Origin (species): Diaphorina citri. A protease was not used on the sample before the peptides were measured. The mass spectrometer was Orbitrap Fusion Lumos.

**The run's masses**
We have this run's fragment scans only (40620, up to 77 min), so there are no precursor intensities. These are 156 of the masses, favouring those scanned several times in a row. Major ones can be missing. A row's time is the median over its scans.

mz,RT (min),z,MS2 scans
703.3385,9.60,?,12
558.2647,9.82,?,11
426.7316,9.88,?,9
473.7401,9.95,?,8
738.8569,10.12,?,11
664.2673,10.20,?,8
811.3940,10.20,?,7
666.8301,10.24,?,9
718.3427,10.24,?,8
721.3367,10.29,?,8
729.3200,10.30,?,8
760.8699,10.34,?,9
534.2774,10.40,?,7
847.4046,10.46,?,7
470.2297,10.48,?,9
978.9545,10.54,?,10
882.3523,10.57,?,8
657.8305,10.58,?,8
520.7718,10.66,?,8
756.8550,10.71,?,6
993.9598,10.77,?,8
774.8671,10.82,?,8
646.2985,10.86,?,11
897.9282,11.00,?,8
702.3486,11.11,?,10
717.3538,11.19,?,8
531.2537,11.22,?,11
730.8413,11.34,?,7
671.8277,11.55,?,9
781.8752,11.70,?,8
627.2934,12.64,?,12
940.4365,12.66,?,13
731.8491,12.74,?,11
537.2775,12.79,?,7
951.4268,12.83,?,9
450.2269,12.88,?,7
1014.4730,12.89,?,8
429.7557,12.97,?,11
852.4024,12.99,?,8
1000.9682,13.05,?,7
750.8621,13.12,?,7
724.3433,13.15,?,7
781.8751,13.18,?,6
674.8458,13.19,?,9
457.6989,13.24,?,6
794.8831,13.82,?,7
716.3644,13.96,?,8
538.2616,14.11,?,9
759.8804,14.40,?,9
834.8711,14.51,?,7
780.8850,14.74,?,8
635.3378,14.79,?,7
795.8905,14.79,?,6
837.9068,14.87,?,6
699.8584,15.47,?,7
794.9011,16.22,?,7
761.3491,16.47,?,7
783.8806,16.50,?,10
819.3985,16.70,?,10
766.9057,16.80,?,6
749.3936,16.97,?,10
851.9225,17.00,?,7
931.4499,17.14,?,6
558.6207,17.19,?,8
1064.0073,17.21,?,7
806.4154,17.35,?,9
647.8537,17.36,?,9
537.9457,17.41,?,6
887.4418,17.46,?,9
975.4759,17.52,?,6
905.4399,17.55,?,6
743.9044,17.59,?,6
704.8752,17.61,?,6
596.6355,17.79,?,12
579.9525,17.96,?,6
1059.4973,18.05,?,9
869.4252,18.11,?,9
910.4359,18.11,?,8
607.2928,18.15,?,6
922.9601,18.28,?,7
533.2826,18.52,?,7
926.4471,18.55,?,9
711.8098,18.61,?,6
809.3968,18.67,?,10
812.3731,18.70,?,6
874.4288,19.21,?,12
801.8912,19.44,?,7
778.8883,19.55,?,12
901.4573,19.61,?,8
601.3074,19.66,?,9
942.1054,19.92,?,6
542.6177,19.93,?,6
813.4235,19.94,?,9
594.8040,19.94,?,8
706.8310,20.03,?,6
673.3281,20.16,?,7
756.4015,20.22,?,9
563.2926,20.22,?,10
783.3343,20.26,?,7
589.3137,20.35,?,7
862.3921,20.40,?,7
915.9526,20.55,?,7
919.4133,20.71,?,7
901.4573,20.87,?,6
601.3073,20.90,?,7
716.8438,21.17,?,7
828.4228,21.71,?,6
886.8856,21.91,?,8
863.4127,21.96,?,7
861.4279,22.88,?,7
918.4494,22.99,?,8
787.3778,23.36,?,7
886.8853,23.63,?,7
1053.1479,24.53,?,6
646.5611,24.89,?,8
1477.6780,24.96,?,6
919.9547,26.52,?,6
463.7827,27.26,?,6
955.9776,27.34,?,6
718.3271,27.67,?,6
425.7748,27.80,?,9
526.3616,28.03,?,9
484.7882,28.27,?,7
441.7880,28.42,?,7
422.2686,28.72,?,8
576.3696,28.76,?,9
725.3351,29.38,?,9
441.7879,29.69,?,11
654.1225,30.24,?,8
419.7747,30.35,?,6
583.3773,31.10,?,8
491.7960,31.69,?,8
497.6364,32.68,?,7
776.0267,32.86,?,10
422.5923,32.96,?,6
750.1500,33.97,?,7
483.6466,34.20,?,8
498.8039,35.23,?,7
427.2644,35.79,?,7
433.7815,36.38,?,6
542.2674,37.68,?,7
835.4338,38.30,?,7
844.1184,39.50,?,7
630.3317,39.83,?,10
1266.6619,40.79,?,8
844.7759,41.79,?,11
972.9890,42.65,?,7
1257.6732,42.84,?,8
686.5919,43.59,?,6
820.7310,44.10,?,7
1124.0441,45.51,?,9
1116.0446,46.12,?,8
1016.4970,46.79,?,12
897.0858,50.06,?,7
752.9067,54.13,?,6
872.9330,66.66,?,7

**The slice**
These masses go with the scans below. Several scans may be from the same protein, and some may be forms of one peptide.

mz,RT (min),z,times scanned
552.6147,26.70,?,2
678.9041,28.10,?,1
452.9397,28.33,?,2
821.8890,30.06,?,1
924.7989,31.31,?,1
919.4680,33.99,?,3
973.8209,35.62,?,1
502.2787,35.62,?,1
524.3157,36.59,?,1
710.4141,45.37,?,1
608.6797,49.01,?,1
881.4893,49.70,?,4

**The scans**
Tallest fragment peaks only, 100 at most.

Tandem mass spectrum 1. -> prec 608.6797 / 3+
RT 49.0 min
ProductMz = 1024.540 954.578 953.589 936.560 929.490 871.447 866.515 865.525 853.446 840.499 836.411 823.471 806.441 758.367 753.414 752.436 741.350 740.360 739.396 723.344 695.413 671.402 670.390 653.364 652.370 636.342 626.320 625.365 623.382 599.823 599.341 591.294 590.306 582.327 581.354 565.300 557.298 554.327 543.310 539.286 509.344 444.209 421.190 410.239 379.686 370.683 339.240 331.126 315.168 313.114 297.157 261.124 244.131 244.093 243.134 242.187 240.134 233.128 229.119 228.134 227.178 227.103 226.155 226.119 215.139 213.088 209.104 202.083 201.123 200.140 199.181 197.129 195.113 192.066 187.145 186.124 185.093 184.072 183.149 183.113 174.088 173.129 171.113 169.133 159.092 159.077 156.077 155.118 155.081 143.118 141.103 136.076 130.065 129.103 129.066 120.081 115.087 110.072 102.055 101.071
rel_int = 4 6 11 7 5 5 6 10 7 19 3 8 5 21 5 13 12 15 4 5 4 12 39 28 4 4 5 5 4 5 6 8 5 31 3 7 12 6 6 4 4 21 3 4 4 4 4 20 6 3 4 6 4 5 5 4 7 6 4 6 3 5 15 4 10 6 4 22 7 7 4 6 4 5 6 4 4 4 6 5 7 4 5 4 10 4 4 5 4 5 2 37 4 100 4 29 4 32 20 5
Suggested sequence: NSEIINSILGLPKLNEA-(amid)
Certainty: confident, 99%
Protein: Neuropeptide (A0A2U9PG09)
Peaks accounted for: imm. E = 102.06; a2 = 174.09; b2-H2O = 184.07; b2 = 202.08; int(INS-H2O) = 297.16; b3-H2O = 313.11; int(INS) = 315.17; b3 = 331.13; int(LPK) = 339.24; b4 = 444.21; b5-H2O = 539.29; b5 = 557.30; int(PKLNE) = 582.33; y12-H2O++ = 625.37; y6-H2O = 652.37; y6-NH3 = 653.36; y6 = 670.39; b7-H2O = 740.36; b7-NH3 = 741.35; b7 = 758.37; y8-NH3 = 823.47; y8 = 840.50; b8-H2O = 853.45; b8 = 871.45; y9-NH3 = 936.56; y9 = 953.59; b10-NH3 = 1024.54

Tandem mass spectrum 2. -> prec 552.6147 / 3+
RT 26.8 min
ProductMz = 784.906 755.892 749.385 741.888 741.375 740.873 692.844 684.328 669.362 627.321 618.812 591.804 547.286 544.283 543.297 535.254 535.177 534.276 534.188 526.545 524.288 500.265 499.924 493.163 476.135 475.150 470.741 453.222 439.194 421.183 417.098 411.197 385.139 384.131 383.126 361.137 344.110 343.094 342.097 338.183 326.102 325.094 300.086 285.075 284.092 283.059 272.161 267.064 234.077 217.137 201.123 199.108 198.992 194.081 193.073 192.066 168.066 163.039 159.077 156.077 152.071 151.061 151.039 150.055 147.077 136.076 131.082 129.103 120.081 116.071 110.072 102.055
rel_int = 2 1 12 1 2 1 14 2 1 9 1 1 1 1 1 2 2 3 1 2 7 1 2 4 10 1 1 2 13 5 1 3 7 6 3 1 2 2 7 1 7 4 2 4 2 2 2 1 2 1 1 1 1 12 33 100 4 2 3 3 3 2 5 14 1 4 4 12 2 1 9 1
Suggested sequence: SALMALEERRQSHQ
Certainty: confident, 99%
Protein: Isotocin-neurophysin IT 1-like isoform X2 (LOC113466248, A0A3Q0ISF1)
Peaks accounted for: imm. E = 102.06; imm. H = 110.07; a2 = 131.08; y1 = 147.08; b2 = 159.08; b3 = 272.16; y7++ = 470.74; y12+++ = 499.92; y9++ = 591.80; y10-NH3++ = 618.81; y10++ = 627.32; y11-NH3++ = 684.33; y11++ = 692.84; y12-NH3++ = 740.87; y12-NH3++ isotope = 741.38; y12++ = 749.39; y13++ = 784.91

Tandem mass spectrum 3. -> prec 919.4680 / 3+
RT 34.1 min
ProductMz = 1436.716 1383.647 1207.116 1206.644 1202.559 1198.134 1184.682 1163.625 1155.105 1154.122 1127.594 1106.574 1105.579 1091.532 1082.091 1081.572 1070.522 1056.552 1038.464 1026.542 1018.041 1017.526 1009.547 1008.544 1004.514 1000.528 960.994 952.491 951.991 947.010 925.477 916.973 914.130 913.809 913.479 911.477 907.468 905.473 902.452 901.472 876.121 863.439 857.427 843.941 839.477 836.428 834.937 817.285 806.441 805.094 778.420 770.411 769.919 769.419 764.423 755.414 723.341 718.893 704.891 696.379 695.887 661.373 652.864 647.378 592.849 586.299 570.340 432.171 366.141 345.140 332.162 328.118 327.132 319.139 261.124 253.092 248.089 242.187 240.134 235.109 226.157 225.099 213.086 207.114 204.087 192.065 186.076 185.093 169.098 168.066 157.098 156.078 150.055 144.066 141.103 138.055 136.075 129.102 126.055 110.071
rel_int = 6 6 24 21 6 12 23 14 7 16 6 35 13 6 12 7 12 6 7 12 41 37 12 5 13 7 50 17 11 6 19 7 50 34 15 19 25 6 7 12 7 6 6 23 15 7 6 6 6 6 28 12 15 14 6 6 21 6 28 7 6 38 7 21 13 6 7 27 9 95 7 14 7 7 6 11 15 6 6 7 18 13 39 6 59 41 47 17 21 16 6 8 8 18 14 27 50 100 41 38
Suggested sequence: KPIVREFKADHSFMYAIKYSPDN
Certainty: confident, 99%
Protein: Uncharacterized protein LOC113471532 (LOC113471532, A0A3Q0JIL5)
Peaks accounted for: imm. H = 110.07; imm. Y = 136.08; int(SP-CO) = 157.10; int(SP) = 185.09; int(SF-CO) = 207.11; int(PD) = 213.09; int(HS) = 225.10; b2 = 226.16; int(SF) = 235.11; int(IK) = 242.19; y2 = 248.09; int(DH) = 253.09; y3-H2O = 327.13; y3-NH3 = 328.12; y3 = 345.14; y4 = 432.17; b10++ = 592.85; b11-NH3++ = 652.86; b11++ = 661.37; b12-H2O++ = 695.89; b12-NH3++ = 696.38; b12++ = 704.89; y6 = 723.34; b13-H2O++ = 769.42; b13-NH3++ = 769.92; b13++ = 778.42; b14-H2O++ = 834.94; y7 = 836.43; b14++ = 843.94; y8 = 907.47; parent-H2O+++ = 913.48; parent-NH3+++ = 913.81; b15-NH3++ = 916.97; b15++ = 925.48; b16-H2O++ = 951.99; b16-NH3++ = 952.49; b16++ = 960.99; b17-H2O++ = 1008.54; b17++ = 1017.53; y9 = 1070.52; b18++ = 1081.57; b19-H2O++ = 1154.12; b10 = 1184.68; b20-NH3++ = 1198.13; b20++ = 1206.64

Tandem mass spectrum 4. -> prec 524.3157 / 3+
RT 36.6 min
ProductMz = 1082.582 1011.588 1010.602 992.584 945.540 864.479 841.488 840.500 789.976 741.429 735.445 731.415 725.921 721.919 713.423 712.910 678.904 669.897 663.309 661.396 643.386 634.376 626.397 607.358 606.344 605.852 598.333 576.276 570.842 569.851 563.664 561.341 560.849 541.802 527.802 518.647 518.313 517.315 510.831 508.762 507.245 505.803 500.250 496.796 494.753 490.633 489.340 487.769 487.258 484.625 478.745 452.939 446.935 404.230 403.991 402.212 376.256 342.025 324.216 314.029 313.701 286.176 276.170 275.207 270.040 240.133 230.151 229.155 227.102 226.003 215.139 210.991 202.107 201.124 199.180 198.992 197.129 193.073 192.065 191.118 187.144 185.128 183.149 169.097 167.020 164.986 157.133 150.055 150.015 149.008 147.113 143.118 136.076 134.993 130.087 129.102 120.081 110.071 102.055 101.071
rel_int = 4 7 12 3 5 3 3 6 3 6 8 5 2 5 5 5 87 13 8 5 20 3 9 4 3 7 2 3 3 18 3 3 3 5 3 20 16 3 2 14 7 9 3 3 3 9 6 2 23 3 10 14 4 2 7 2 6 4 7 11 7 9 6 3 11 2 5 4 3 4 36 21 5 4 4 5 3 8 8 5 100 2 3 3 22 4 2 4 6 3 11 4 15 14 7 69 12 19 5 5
Suggested sequence: TLAFKGLVDHLTKK
Certainty: confident, 99%
Protein: Glutathione S-transferase GST-7 (GST-7, A0A482LU55)
Peaks accounted for: imm. H = 110.07; imm. F = 120.08; y1-H2O = 129.10; y1-NH3 = 130.09; y1 = 147.11; int(LA-CO) = 157.13; int(LA) = 185.13; a2 = 187.14; b2-H2O = 197.13; b2 = 215.14; int(TK) = 230.15; y2 = 275.21; int(FK) = 276.17; b3 = 286.18; y5++ = 313.70; y3 = 376.26; int(AFKG) = 404.23; y12+++ = 452.94; y4 = 489.34; y13+++ = 490.63; y9-H2O++ = 496.80; y9++ = 505.80; parent-H2O+++ = 518.31; parent-H2O+++ isotope = 518.65; b10++ = 541.80; y10-H2O++ = 560.85; b5 = 561.34; y10++ = 569.85; y5 = 626.40; y11-H2O++ = 634.38; y11++ = 643.39; y12-H2O++ = 669.90; y12++ = 678.90; b13++ = 712.91; y13++ = 735.45; y6 = 741.43; y7 = 840.50; b9 = 945.54; y9-H2O = 992.58; y9 = 1010.60

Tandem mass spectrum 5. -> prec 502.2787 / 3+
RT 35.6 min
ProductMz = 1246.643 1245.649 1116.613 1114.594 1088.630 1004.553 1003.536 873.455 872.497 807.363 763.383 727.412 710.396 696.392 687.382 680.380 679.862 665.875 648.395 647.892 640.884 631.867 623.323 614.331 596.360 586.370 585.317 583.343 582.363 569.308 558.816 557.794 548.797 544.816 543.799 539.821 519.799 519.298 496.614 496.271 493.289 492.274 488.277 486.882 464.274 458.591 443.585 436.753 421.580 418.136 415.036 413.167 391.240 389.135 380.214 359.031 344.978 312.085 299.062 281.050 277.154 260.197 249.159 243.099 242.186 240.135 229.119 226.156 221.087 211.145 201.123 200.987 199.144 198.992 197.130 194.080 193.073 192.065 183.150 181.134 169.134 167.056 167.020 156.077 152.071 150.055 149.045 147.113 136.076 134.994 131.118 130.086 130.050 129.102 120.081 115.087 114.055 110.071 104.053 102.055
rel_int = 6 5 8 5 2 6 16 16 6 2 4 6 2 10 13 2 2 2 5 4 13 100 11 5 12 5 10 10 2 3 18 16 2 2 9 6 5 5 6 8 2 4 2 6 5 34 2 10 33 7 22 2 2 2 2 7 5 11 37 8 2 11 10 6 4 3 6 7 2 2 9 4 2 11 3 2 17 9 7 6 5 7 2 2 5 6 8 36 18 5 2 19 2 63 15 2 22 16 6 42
Suggested sequence: (ac)-AEPKERTFLMIK
Certainty: confident, 99%
Protein: Nucleoside diphosphate kinase (LOC103518886, A0A1S3DHQ1)
Peaks accounted for: imm. E = 102.06; imm. M = 104.05; b1 = 114.06; imm. F = 120.08; y1-H2O = 129.10; y1-NH3 = 130.09; y1 = 147.11; y2-H2O = 242.19; b2 = 243.10; y2 = 260.20; y3 = 391.24; y10+++ = 421.58; parent-H2O+++ = 496.27; y8++ = 519.30; y8++ isotope = 519.80; b9-H2O++ = 548.80; b9++ = 557.79; y9++ = 583.34; b10++ = 623.32; y10++ = 631.87; b11++ = 679.86; y11-H2O++ = 687.38; y11++ = 696.39; b9 = 1114.59; b10 = 1245.65; b10 isotope = 1246.64

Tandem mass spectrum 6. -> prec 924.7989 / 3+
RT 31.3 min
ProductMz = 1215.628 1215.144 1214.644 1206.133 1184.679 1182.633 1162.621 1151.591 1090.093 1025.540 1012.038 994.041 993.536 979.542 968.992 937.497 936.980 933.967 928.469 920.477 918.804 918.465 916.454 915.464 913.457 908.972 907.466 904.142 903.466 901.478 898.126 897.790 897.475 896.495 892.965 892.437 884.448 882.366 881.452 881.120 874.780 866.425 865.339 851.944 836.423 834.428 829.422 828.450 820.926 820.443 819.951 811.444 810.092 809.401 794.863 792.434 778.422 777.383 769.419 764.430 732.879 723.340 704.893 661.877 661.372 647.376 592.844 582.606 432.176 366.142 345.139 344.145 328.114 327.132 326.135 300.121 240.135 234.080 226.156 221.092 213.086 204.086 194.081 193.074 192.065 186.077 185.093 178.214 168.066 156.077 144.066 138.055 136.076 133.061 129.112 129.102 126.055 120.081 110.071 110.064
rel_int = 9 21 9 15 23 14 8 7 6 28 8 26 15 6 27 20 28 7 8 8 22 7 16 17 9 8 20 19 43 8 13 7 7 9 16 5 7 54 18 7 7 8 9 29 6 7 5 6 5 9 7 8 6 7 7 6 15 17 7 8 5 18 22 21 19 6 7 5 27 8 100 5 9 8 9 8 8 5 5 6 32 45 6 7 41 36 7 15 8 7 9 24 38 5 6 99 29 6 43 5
Relative to scan 3, this peptide measures about 15.99 Da heavier. Recurring here: that scan's b11++, b12++, b13++, y3, y4, y6, y7 and y8. Shifted by that mass, divided by the ion's charge: that scan's b14++ to 851.94, b16++ to 968.99, b17++ to 1025.54, b20++ to 1214.64.
Suggested sequence: KPIVREFKADHSFM(ox)YAIKYSPDN
Certainty: confident, 99%
Protein: Uncharacterized protein LOC113471532 (LOC113471532, A0A3Q0JIL5)
Peaks accounted for: imm. H = 110.07; imm. F = 120.08; y1 = 133.06; imm. Y = 136.08; b2 = 226.16; int(SPD) = 300.12; y3-H2O = 327.13; y3-NH3 = 328.11; y3 = 345.14; y4 = 432.18; b10++ = 592.84; b11++ = 661.37; b11++ isotope = 661.88; b12++ = 704.89; y6 = 723.34; b13-H2O++ = 769.42; b13++ = 778.42; y13++ = 794.86; y7 = 836.42; b14++ = 851.94; parent-CH4SO+++ = 903.47; y8 = 907.47; parent-H2O+++ = 918.80; b16++ = 968.99; b17++ = 1025.54; b19-NH3++ = 1162.62; b10 = 1184.68; b20-NH3++ = 1206.13; b20++ = 1214.64; b20++ isotope = 1215.14

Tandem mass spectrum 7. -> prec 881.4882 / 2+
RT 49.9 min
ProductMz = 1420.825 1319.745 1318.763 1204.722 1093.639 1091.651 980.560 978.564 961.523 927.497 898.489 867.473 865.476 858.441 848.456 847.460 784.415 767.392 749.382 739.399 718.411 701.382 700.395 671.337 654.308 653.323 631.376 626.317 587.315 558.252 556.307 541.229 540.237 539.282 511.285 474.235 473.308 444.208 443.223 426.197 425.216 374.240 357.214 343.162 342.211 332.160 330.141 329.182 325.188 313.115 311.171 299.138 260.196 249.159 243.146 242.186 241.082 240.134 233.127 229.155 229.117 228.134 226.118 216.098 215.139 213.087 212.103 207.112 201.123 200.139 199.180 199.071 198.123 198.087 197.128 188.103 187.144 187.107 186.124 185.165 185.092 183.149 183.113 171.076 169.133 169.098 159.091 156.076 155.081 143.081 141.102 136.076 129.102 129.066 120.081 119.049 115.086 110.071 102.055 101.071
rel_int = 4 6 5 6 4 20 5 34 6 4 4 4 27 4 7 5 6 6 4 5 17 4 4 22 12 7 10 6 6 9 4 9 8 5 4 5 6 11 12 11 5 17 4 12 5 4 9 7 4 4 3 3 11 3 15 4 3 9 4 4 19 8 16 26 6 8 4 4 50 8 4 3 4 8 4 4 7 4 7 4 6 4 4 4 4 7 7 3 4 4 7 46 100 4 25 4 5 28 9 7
Suggested sequence: DINTNLIIFSGTVNKL
Certainty: confident, 99%
Protein: Uncharacterized protein LOC113471532 (LOC113471532, A0A3Q0JIL5)
Peaks accounted for: imm. F = 120.08; int(NT-CO) = 188.10; int(NT-H2O) = 198.09; int(IN-CO) = 200.14; a2 = 201.12; int(NT) = 216.10; int(IN) = 228.13; b2 = 229.12; y2-H2O = 242.19; int(NK) = 243.15; y2 = 260.20; int(INT-H2O) = 311.17; int(INT) = 329.18; int(NTN) = 330.14; int(VNK) = 342.21; b3 = 343.16; y3-NH3 = 357.21; y3 = 374.24; b4-H2O = 426.20; int(INTN) = 443.22; b4 = 444.21; y4 = 473.31; b5-H2O = 540.24; b5-NH3 = 541.23; b5 = 558.25; y6 = 631.38; b6-H2O = 653.32; b6-NH3 = 654.31; b6 = 671.34; y7-H2O = 700.40; y7-NH3 = 701.38; y7 = 718.41; b7-NH3 = 767.39; b7 = 784.42; y8-H2O = 847.46; y8-NH3 = 848.46; y8 = 865.48; y9-NH3 = 961.52; y9 = 978.56; y10 = 1091.65; y11 = 1204.72; y12 = 1318.76

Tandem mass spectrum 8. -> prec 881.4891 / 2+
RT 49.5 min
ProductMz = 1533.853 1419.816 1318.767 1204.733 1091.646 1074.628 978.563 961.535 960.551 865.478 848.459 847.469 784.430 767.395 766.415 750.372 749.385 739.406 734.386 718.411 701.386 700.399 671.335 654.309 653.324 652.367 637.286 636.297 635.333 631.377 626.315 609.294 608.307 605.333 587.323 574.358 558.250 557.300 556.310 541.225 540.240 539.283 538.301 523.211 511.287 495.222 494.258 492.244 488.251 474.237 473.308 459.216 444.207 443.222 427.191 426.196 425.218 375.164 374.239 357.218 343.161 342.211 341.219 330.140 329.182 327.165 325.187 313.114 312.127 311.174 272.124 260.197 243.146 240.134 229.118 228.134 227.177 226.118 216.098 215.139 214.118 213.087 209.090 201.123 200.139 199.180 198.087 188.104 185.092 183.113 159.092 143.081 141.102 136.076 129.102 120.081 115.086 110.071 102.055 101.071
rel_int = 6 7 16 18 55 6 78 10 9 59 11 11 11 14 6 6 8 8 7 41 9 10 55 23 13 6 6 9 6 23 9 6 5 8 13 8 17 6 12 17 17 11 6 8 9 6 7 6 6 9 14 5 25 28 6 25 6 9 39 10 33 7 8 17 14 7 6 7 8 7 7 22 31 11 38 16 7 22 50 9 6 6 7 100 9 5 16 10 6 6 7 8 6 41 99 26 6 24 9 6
The same precursor as scan 7 and at about the same time. Recurring here: scan 7's y4, y6, y7, y8, y9, y10, y11 and y12.
Suggested sequence: DINTNLIIFSGTVNKL
Certainty: confident, 99%
Protein: Uncharacterized protein LOC113471532 (LOC113471532, A0A3Q0JIL5)
Peaks accounted for: imm. F = 120.08; int(NT-CO) = 188.10; int(NT-H2O) = 198.09; int(LI-CO) = 199.18; int(IN-CO) = 200.14; a2 = 201.12; int(VN) = 214.12; int(NT) = 216.10; int(LI) = 227.18; int(IN) = 228.13; b2 = 229.12; int(NK) = 243.15; y2 = 260.20; int(INT-H2O) = 311.17; int(INT) = 329.18; int(NTN) = 330.14; int(NLI) = 341.22; int(VNK) = 342.21; b3 = 343.16; y3-NH3 = 357.22; y3 = 374.24; b4-H2O = 426.20; int(INTN) = 443.22; b4 = 444.21; y4 = 473.31; b5-H2O = 540.24; b5-NH3 = 541.23; b5 = 558.25; y5 = 574.36; y6 = 631.38; b6-H2O = 653.32; b6-NH3 = 654.31; b6 = 671.34; y7-H2O = 700.40; y7-NH3 = 701.39; y7 = 718.41; b7-H2O = 766.42; b7-NH3 = 767.40; y8-H2O = 847.47; y8-NH3 = 848.46; y8 = 865.48; y9-H2O = 960.55; y9-NH3 = 961.54; y9 = 978.56; y10-NH3 = 1074.63; y10 = 1091.65; y11 = 1204.73; y12 = 1318.77; y13 = 1419.82; y14 = 1533.85

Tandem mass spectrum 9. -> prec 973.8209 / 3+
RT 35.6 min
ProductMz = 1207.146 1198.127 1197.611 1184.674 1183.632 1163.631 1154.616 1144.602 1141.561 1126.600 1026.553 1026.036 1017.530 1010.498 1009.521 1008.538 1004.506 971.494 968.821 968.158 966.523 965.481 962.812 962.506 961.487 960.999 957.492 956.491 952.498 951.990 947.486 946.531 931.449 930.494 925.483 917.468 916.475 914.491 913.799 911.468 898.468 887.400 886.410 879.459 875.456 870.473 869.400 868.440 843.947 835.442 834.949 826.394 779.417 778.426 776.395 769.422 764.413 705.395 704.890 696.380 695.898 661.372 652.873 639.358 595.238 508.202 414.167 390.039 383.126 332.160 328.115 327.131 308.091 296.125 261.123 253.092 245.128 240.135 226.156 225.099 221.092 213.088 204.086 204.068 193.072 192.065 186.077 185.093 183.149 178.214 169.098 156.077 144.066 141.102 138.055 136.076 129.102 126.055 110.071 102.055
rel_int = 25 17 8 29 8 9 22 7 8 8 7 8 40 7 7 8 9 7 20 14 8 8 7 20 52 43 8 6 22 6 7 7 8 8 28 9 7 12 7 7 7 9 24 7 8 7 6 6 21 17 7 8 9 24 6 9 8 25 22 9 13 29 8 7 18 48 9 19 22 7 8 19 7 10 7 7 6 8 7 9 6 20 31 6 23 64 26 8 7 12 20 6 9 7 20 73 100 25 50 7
Relative to scan 3, this peptide measures about 163.06 Da heavier. Recurring here: scan 3's b10, b11++, b12++, b13++, b14++, b15++, b16++ and b17++. Shifted by that mass: that scan's y3 to 508.20 (y4 here), y4 to 595.24 (y5 here), y6 to 886.41 (y7 here).
Suggested sequence: KPIVREFKADHSFMYAIKYSPDNY
Certainty: confident, 99%
Protein: Uncharacterized protein LOC113471532 (LOC113471532, A0A3Q0JIL5)
Peaks accounted for: imm. E = 102.06; imm. H = 110.07; imm. Y = 136.08; b2 = 226.16; y2 = 296.13; int(PDN) = 327.13; y4 = 508.20; y5 = 595.24; b11++ = 661.37; b12-NH3++ = 696.38; b12++ = 704.89; b12++ isotope = 705.40; b13-H2O++ = 769.42; b13++ = 778.43; b14-H2O++ = 834.95; b14-NH3++ = 835.44; b14++ = 843.95; y7 = 886.41; b15-H2O++ = 916.48; b15++ = 925.48; b16-H2O++ = 951.99; b16-NH3++ = 952.50; b16++ = 961.00; parent-NH3+++ = 968.16; b17-H2O++ = 1008.54; b17++ = 1017.53; b19-NH3++ = 1154.62; b10 = 1184.67; b20-H2O++ = 1197.61; b20-NH3++ = 1198.13

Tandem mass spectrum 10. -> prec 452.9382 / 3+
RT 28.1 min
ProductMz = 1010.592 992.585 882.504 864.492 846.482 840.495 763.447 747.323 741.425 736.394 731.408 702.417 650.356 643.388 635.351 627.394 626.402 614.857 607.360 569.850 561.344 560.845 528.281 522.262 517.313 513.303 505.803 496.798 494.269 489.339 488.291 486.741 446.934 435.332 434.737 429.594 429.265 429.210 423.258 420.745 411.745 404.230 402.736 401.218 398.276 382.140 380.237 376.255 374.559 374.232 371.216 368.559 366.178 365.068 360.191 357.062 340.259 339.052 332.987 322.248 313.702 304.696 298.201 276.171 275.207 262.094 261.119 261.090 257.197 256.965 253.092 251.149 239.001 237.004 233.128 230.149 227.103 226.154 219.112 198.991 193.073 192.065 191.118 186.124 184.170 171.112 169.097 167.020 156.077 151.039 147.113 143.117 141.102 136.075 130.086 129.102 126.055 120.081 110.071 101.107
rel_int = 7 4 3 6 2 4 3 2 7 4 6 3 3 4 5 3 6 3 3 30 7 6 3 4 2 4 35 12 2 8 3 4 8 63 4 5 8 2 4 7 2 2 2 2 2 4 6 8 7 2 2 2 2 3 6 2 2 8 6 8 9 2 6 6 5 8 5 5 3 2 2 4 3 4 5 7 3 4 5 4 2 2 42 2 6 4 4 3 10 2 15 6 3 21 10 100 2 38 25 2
Relative to scan 4, this peptide measures about 214.13 Da lighter. The peaks in common include scan 4's y5, y5++, y6, y7, y9, y9++, y10++ and y11++. Shifted by that mass, divided by the ion's charge: that scan's b9 to 731.41 (b7 here), b10++ to 434.74 (b8++ here).
Suggested sequence: AFKGLVDHLTKK
Certainty: confident, 99%
Protein: Glutathione S-transferase GST-7 (GST-7, A0A482LU55)
Peaks accounted for: imm. K = 101.11; imm. H = 110.07; imm. F = 120.08; y1-H2O = 129.10; y1-NH3 = 130.09; int(GL-CO) = 143.12; y1 = 147.11; int(GL) = 171.11; int(KG) = 186.12; a2 = 191.12; b2 = 219.11; int(TK) = 230.15; int(HL) = 251.15; int(DH) = 253.09; y2-H2O = 257.20; y2 = 275.21; int(FK) = 276.17; y5-H2O++ = 304.70; y5++ = 313.70; int(DHL) = 366.18; y6++ = 371.22; y3 = 376.26; y10+++ = 380.24; int(KGLV) = 398.28; b4 = 404.23; y7-H2O++ = 411.75; y7++ = 420.75; b8++ = 434.74; parent-H2O+++ = 446.93; y4 = 489.34; y9-H2O++ = 496.80; y9++ = 505.80; b5 = 517.31; y10-H2O++ = 560.85; y10-H2O++ isotope = 561.34; y10++ = 569.85; y5 = 626.40; y11++ = 643.39; b7 = 731.41; y6 = 741.43; y7 = 840.50; y9-H2O = 992.59; y9 = 1010.59

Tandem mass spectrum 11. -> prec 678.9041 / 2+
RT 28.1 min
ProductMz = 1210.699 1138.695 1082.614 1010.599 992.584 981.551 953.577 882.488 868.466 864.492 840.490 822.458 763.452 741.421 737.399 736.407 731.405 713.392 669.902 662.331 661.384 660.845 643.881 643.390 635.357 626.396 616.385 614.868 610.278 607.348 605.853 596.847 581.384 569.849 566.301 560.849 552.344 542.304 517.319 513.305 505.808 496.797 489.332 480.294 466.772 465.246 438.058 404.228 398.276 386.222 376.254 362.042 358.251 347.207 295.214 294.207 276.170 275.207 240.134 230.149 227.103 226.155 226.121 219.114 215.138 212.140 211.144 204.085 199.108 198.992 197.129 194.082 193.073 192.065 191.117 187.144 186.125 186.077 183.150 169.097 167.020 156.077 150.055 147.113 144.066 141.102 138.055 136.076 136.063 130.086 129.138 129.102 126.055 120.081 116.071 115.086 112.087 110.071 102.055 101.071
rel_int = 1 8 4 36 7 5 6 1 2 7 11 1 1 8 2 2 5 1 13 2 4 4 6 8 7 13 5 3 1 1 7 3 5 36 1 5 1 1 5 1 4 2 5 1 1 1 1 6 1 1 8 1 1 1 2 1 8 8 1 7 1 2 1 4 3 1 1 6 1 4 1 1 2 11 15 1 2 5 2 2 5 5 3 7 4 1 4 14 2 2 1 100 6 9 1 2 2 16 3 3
The same neutral mass as scan 10, in a different charge state and at about the same time. Recurring here: that scan's y4, y5, y6, y7, y9, y9++, y10++ and y11++.
Suggested sequence: AFKGLVDHLTKK
Certainty: confident, 99%
Protein: Glutathione S-transferase GST-7 (GST-7, A0A482LU55)
Peaks accounted for: imm. H = 110.07; imm. F = 120.08; y1-H2O = 129.10; y1-NH3 = 130.09; y1 = 147.11; int(KG) = 186.13; int(LT-CO) = 187.14; a2 = 191.12; int(LT-H2O) = 197.13; int(TK-H2O) = 212.14; int(LT) = 215.14; b2 = 219.11; int(TK) = 230.15; y2 = 275.21; int(FK) = 276.17; b3 = 347.21; y3-H2O = 358.25; y3 = 376.25; b4-H2O = 386.22; int(KGLV) = 398.28; b4 = 404.23; int(LVDH) = 465.25; int(HLTK) = 480.29; y4 = 489.33; y9-H2O++ = 496.80; y9++ = 505.81; b5 = 517.32; y10-H2O++ = 560.85; y10++ = 569.85; b11-H2O++ = 596.85; b11++ = 605.85; b6 = 616.39; y5 = 626.40; y11++ = 643.39; parent-H2O++ = 669.90; b7-H2O = 713.39; b7 = 731.41; y6 = 741.42; y7 = 840.49; b8 = 868.47; y8 = 953.58; b9 = 981.55; y9-H2O = 992.58; y9 = 1010.60; b10 = 1082.61; y10 = 1138.70; b11 = 1210.70

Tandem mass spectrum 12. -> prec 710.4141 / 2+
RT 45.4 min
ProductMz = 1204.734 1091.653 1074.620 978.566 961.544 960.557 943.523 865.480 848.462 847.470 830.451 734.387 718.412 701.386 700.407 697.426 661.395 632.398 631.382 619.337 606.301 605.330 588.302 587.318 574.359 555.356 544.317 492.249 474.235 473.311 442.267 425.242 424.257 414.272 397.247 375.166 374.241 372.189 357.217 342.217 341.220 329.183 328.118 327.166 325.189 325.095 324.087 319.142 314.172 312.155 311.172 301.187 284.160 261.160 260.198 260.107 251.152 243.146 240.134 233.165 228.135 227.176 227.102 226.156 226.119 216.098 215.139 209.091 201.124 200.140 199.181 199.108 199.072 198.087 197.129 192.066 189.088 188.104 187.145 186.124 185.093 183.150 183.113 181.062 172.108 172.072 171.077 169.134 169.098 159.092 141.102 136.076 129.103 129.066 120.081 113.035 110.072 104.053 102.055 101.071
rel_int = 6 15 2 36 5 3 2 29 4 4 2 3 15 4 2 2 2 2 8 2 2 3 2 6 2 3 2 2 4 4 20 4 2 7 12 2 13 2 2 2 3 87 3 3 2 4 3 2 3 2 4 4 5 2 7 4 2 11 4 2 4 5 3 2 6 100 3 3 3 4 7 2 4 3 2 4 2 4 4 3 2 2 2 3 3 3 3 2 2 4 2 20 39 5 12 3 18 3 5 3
Against scan 7, the neutral mass is about 342.15 Da lighter. Recurring here: that scan's y3, y4, y6, y7, y8, y9, y10 and y11. Shifted by that mass: scan 7's b5 to 216.10 (b2 here), b6 to 329.18 (b3 here), b7 to 442.27 (b4 here).
Suggested sequence: TNLIIFSGTVNKL
Certainty: confident, 99%
Protein: Uncharacterized protein LOC113471532 (LOC113471532, A0A3Q0JIL5)
Peaks accounted for: imm. F = 120.08; int(TV-H2O) = 183.11; a2 = 188.10; b2-H2O = 198.09; b2-NH3 = 199.07; int(LI-CO) = 199.18; int(NL-CO) = 200.14; int(TV) = 201.12; b2 = 216.10; int(LI) = 227.18; int(NL) = 228.14; int(IF-CO) = 233.17; int(NK) = 243.15; y2 = 260.20; int(IF) = 261.16; a3 = 301.19; b3-H2O = 311.17; b3-NH3 = 312.16; b3 = 329.18; int(NLI) = 341.22; int(VNK) = 342.22; y3-NH3 = 357.22; int(GTVN) = 372.19; y3 = 374.24; a4 = 414.27; b4-H2O = 424.26; b4-NH3 = 425.24; b4 = 442.27; y4 = 473.31; b5 = 555.36; y5 = 574.36; y6 = 631.38; y7-H2O = 700.41; y7-NH3 = 701.39; y7 = 718.41; y8-H2O = 847.47; y8-NH3 = 848.46; y8 = 865.48; y9-H2O = 960.56; y9-NH3 = 961.54; y9 = 978.57; y10-NH3 = 1074.62; y10 = 1091.65; y11 = 1204.73

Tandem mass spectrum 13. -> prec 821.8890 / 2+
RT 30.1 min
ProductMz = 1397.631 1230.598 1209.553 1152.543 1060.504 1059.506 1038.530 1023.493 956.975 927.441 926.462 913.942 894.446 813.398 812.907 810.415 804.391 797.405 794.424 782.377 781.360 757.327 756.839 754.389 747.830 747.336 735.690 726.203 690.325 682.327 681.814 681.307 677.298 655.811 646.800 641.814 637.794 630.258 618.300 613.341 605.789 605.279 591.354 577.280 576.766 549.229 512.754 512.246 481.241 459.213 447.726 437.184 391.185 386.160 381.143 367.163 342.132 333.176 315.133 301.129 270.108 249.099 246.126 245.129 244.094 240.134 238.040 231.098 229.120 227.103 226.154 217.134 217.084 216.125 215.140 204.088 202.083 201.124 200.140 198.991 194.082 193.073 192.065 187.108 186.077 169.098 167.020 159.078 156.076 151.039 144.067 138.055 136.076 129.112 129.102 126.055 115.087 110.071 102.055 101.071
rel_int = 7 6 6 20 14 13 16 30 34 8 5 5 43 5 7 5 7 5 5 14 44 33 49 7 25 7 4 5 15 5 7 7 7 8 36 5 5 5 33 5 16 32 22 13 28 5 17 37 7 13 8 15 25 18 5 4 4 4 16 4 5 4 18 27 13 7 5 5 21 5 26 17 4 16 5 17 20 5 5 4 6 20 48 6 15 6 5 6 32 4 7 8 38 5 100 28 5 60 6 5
Suggested sequence: PPGTQHYIEEGTSNL
Certainty: fairly confident, 95%
Protein: Pollen-specific leucine-rich repeat extensin-like protein 2 (LOC103505110, A0A3Q0IJE5)
Peaks accounted for: imm. Q = 101.07; imm. E = 102.06; imm. H = 110.07; imm. Y = 136.08; y2-NH3 = 229.12; y3 = 333.18; b7++ = 391.19; b8++ = 447.73; b5 = 481.24; b9++ = 512.25; b10++ = 576.77; b11++ = 605.28; b6 = 618.30; b12-H2O++ = 646.80; b12++ = 655.81; b13-H2O++ = 690.33; b14-H2O++ = 747.34; b14-NH3++ = 747.83; b7 = 781.36; b8 = 894.45; b9 = 1023.49; b10 = 1152.54; b11 = 1209.55; b13 = 1397.63

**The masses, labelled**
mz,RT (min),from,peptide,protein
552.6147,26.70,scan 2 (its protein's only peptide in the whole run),SALMALEERRQSHQ,Isotocin-neurophysin IT 1-like isoform X2 (A0A3Q0ISF1) (rests on one peptide)
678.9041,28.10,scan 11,AFKGLVDHLTKK,GST-7
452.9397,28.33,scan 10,AFKGLVDHLTKK,GST-7
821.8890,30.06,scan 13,PPGTQHYIEEGTSNL,Pollen-specific leucine-rich repeat extensin-like protein 2 (A0A3Q0IJE5)
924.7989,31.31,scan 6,KPIVREFKADHSFM(ox)YAIKYSPDN,Uncharacterized protein LOC113471532 (A0A3Q0JIL5)
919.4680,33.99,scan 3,KPIVREFKADHSFMYAIKYSPDN,Uncharacterized protein LOC113471532 (A0A3Q0JIL5)
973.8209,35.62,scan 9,KPIVREFKADHSFMYAIKYSPDNY,Uncharacterized protein LOC113471532 (A0A3Q0JIL5)
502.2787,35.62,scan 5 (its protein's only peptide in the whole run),(ac)-AEPKERTFLMIK,Nucleoside diphosphate kinase (A0A1S3DHQ1) (rests on one peptide)
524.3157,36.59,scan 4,TLAFKGLVDHLTKK,GST-7
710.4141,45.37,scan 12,TNLIIFSGTVNKL,Uncharacterized protein LOC113471532 (A0A3Q0JIL5)
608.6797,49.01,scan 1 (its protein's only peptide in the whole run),NSEIINSILGLPKLNEA-(amid),Neuropeptide (A0A2U9PG09) (rests on one peptide)
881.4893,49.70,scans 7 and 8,DINTNLIIFSGTVNKL,Uncharacterized protein LOC113471532 (A0A3Q0JIL5)

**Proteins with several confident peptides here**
- Scans 3, 6, 7, 8, 9 and 12: 4 peptides of Uncharacterized protein LOC113471532 (LOC113471532, A0A3Q0JIL5). These scans cover residues 86-109 and 111-126 of its 126 residues.
- Scans 4, 10 and 11: 2 peptides of Glutathione S-transferase GST-7 (GST-7, A0A482LU55). These scans cover residues 203-216 of its 216 residues.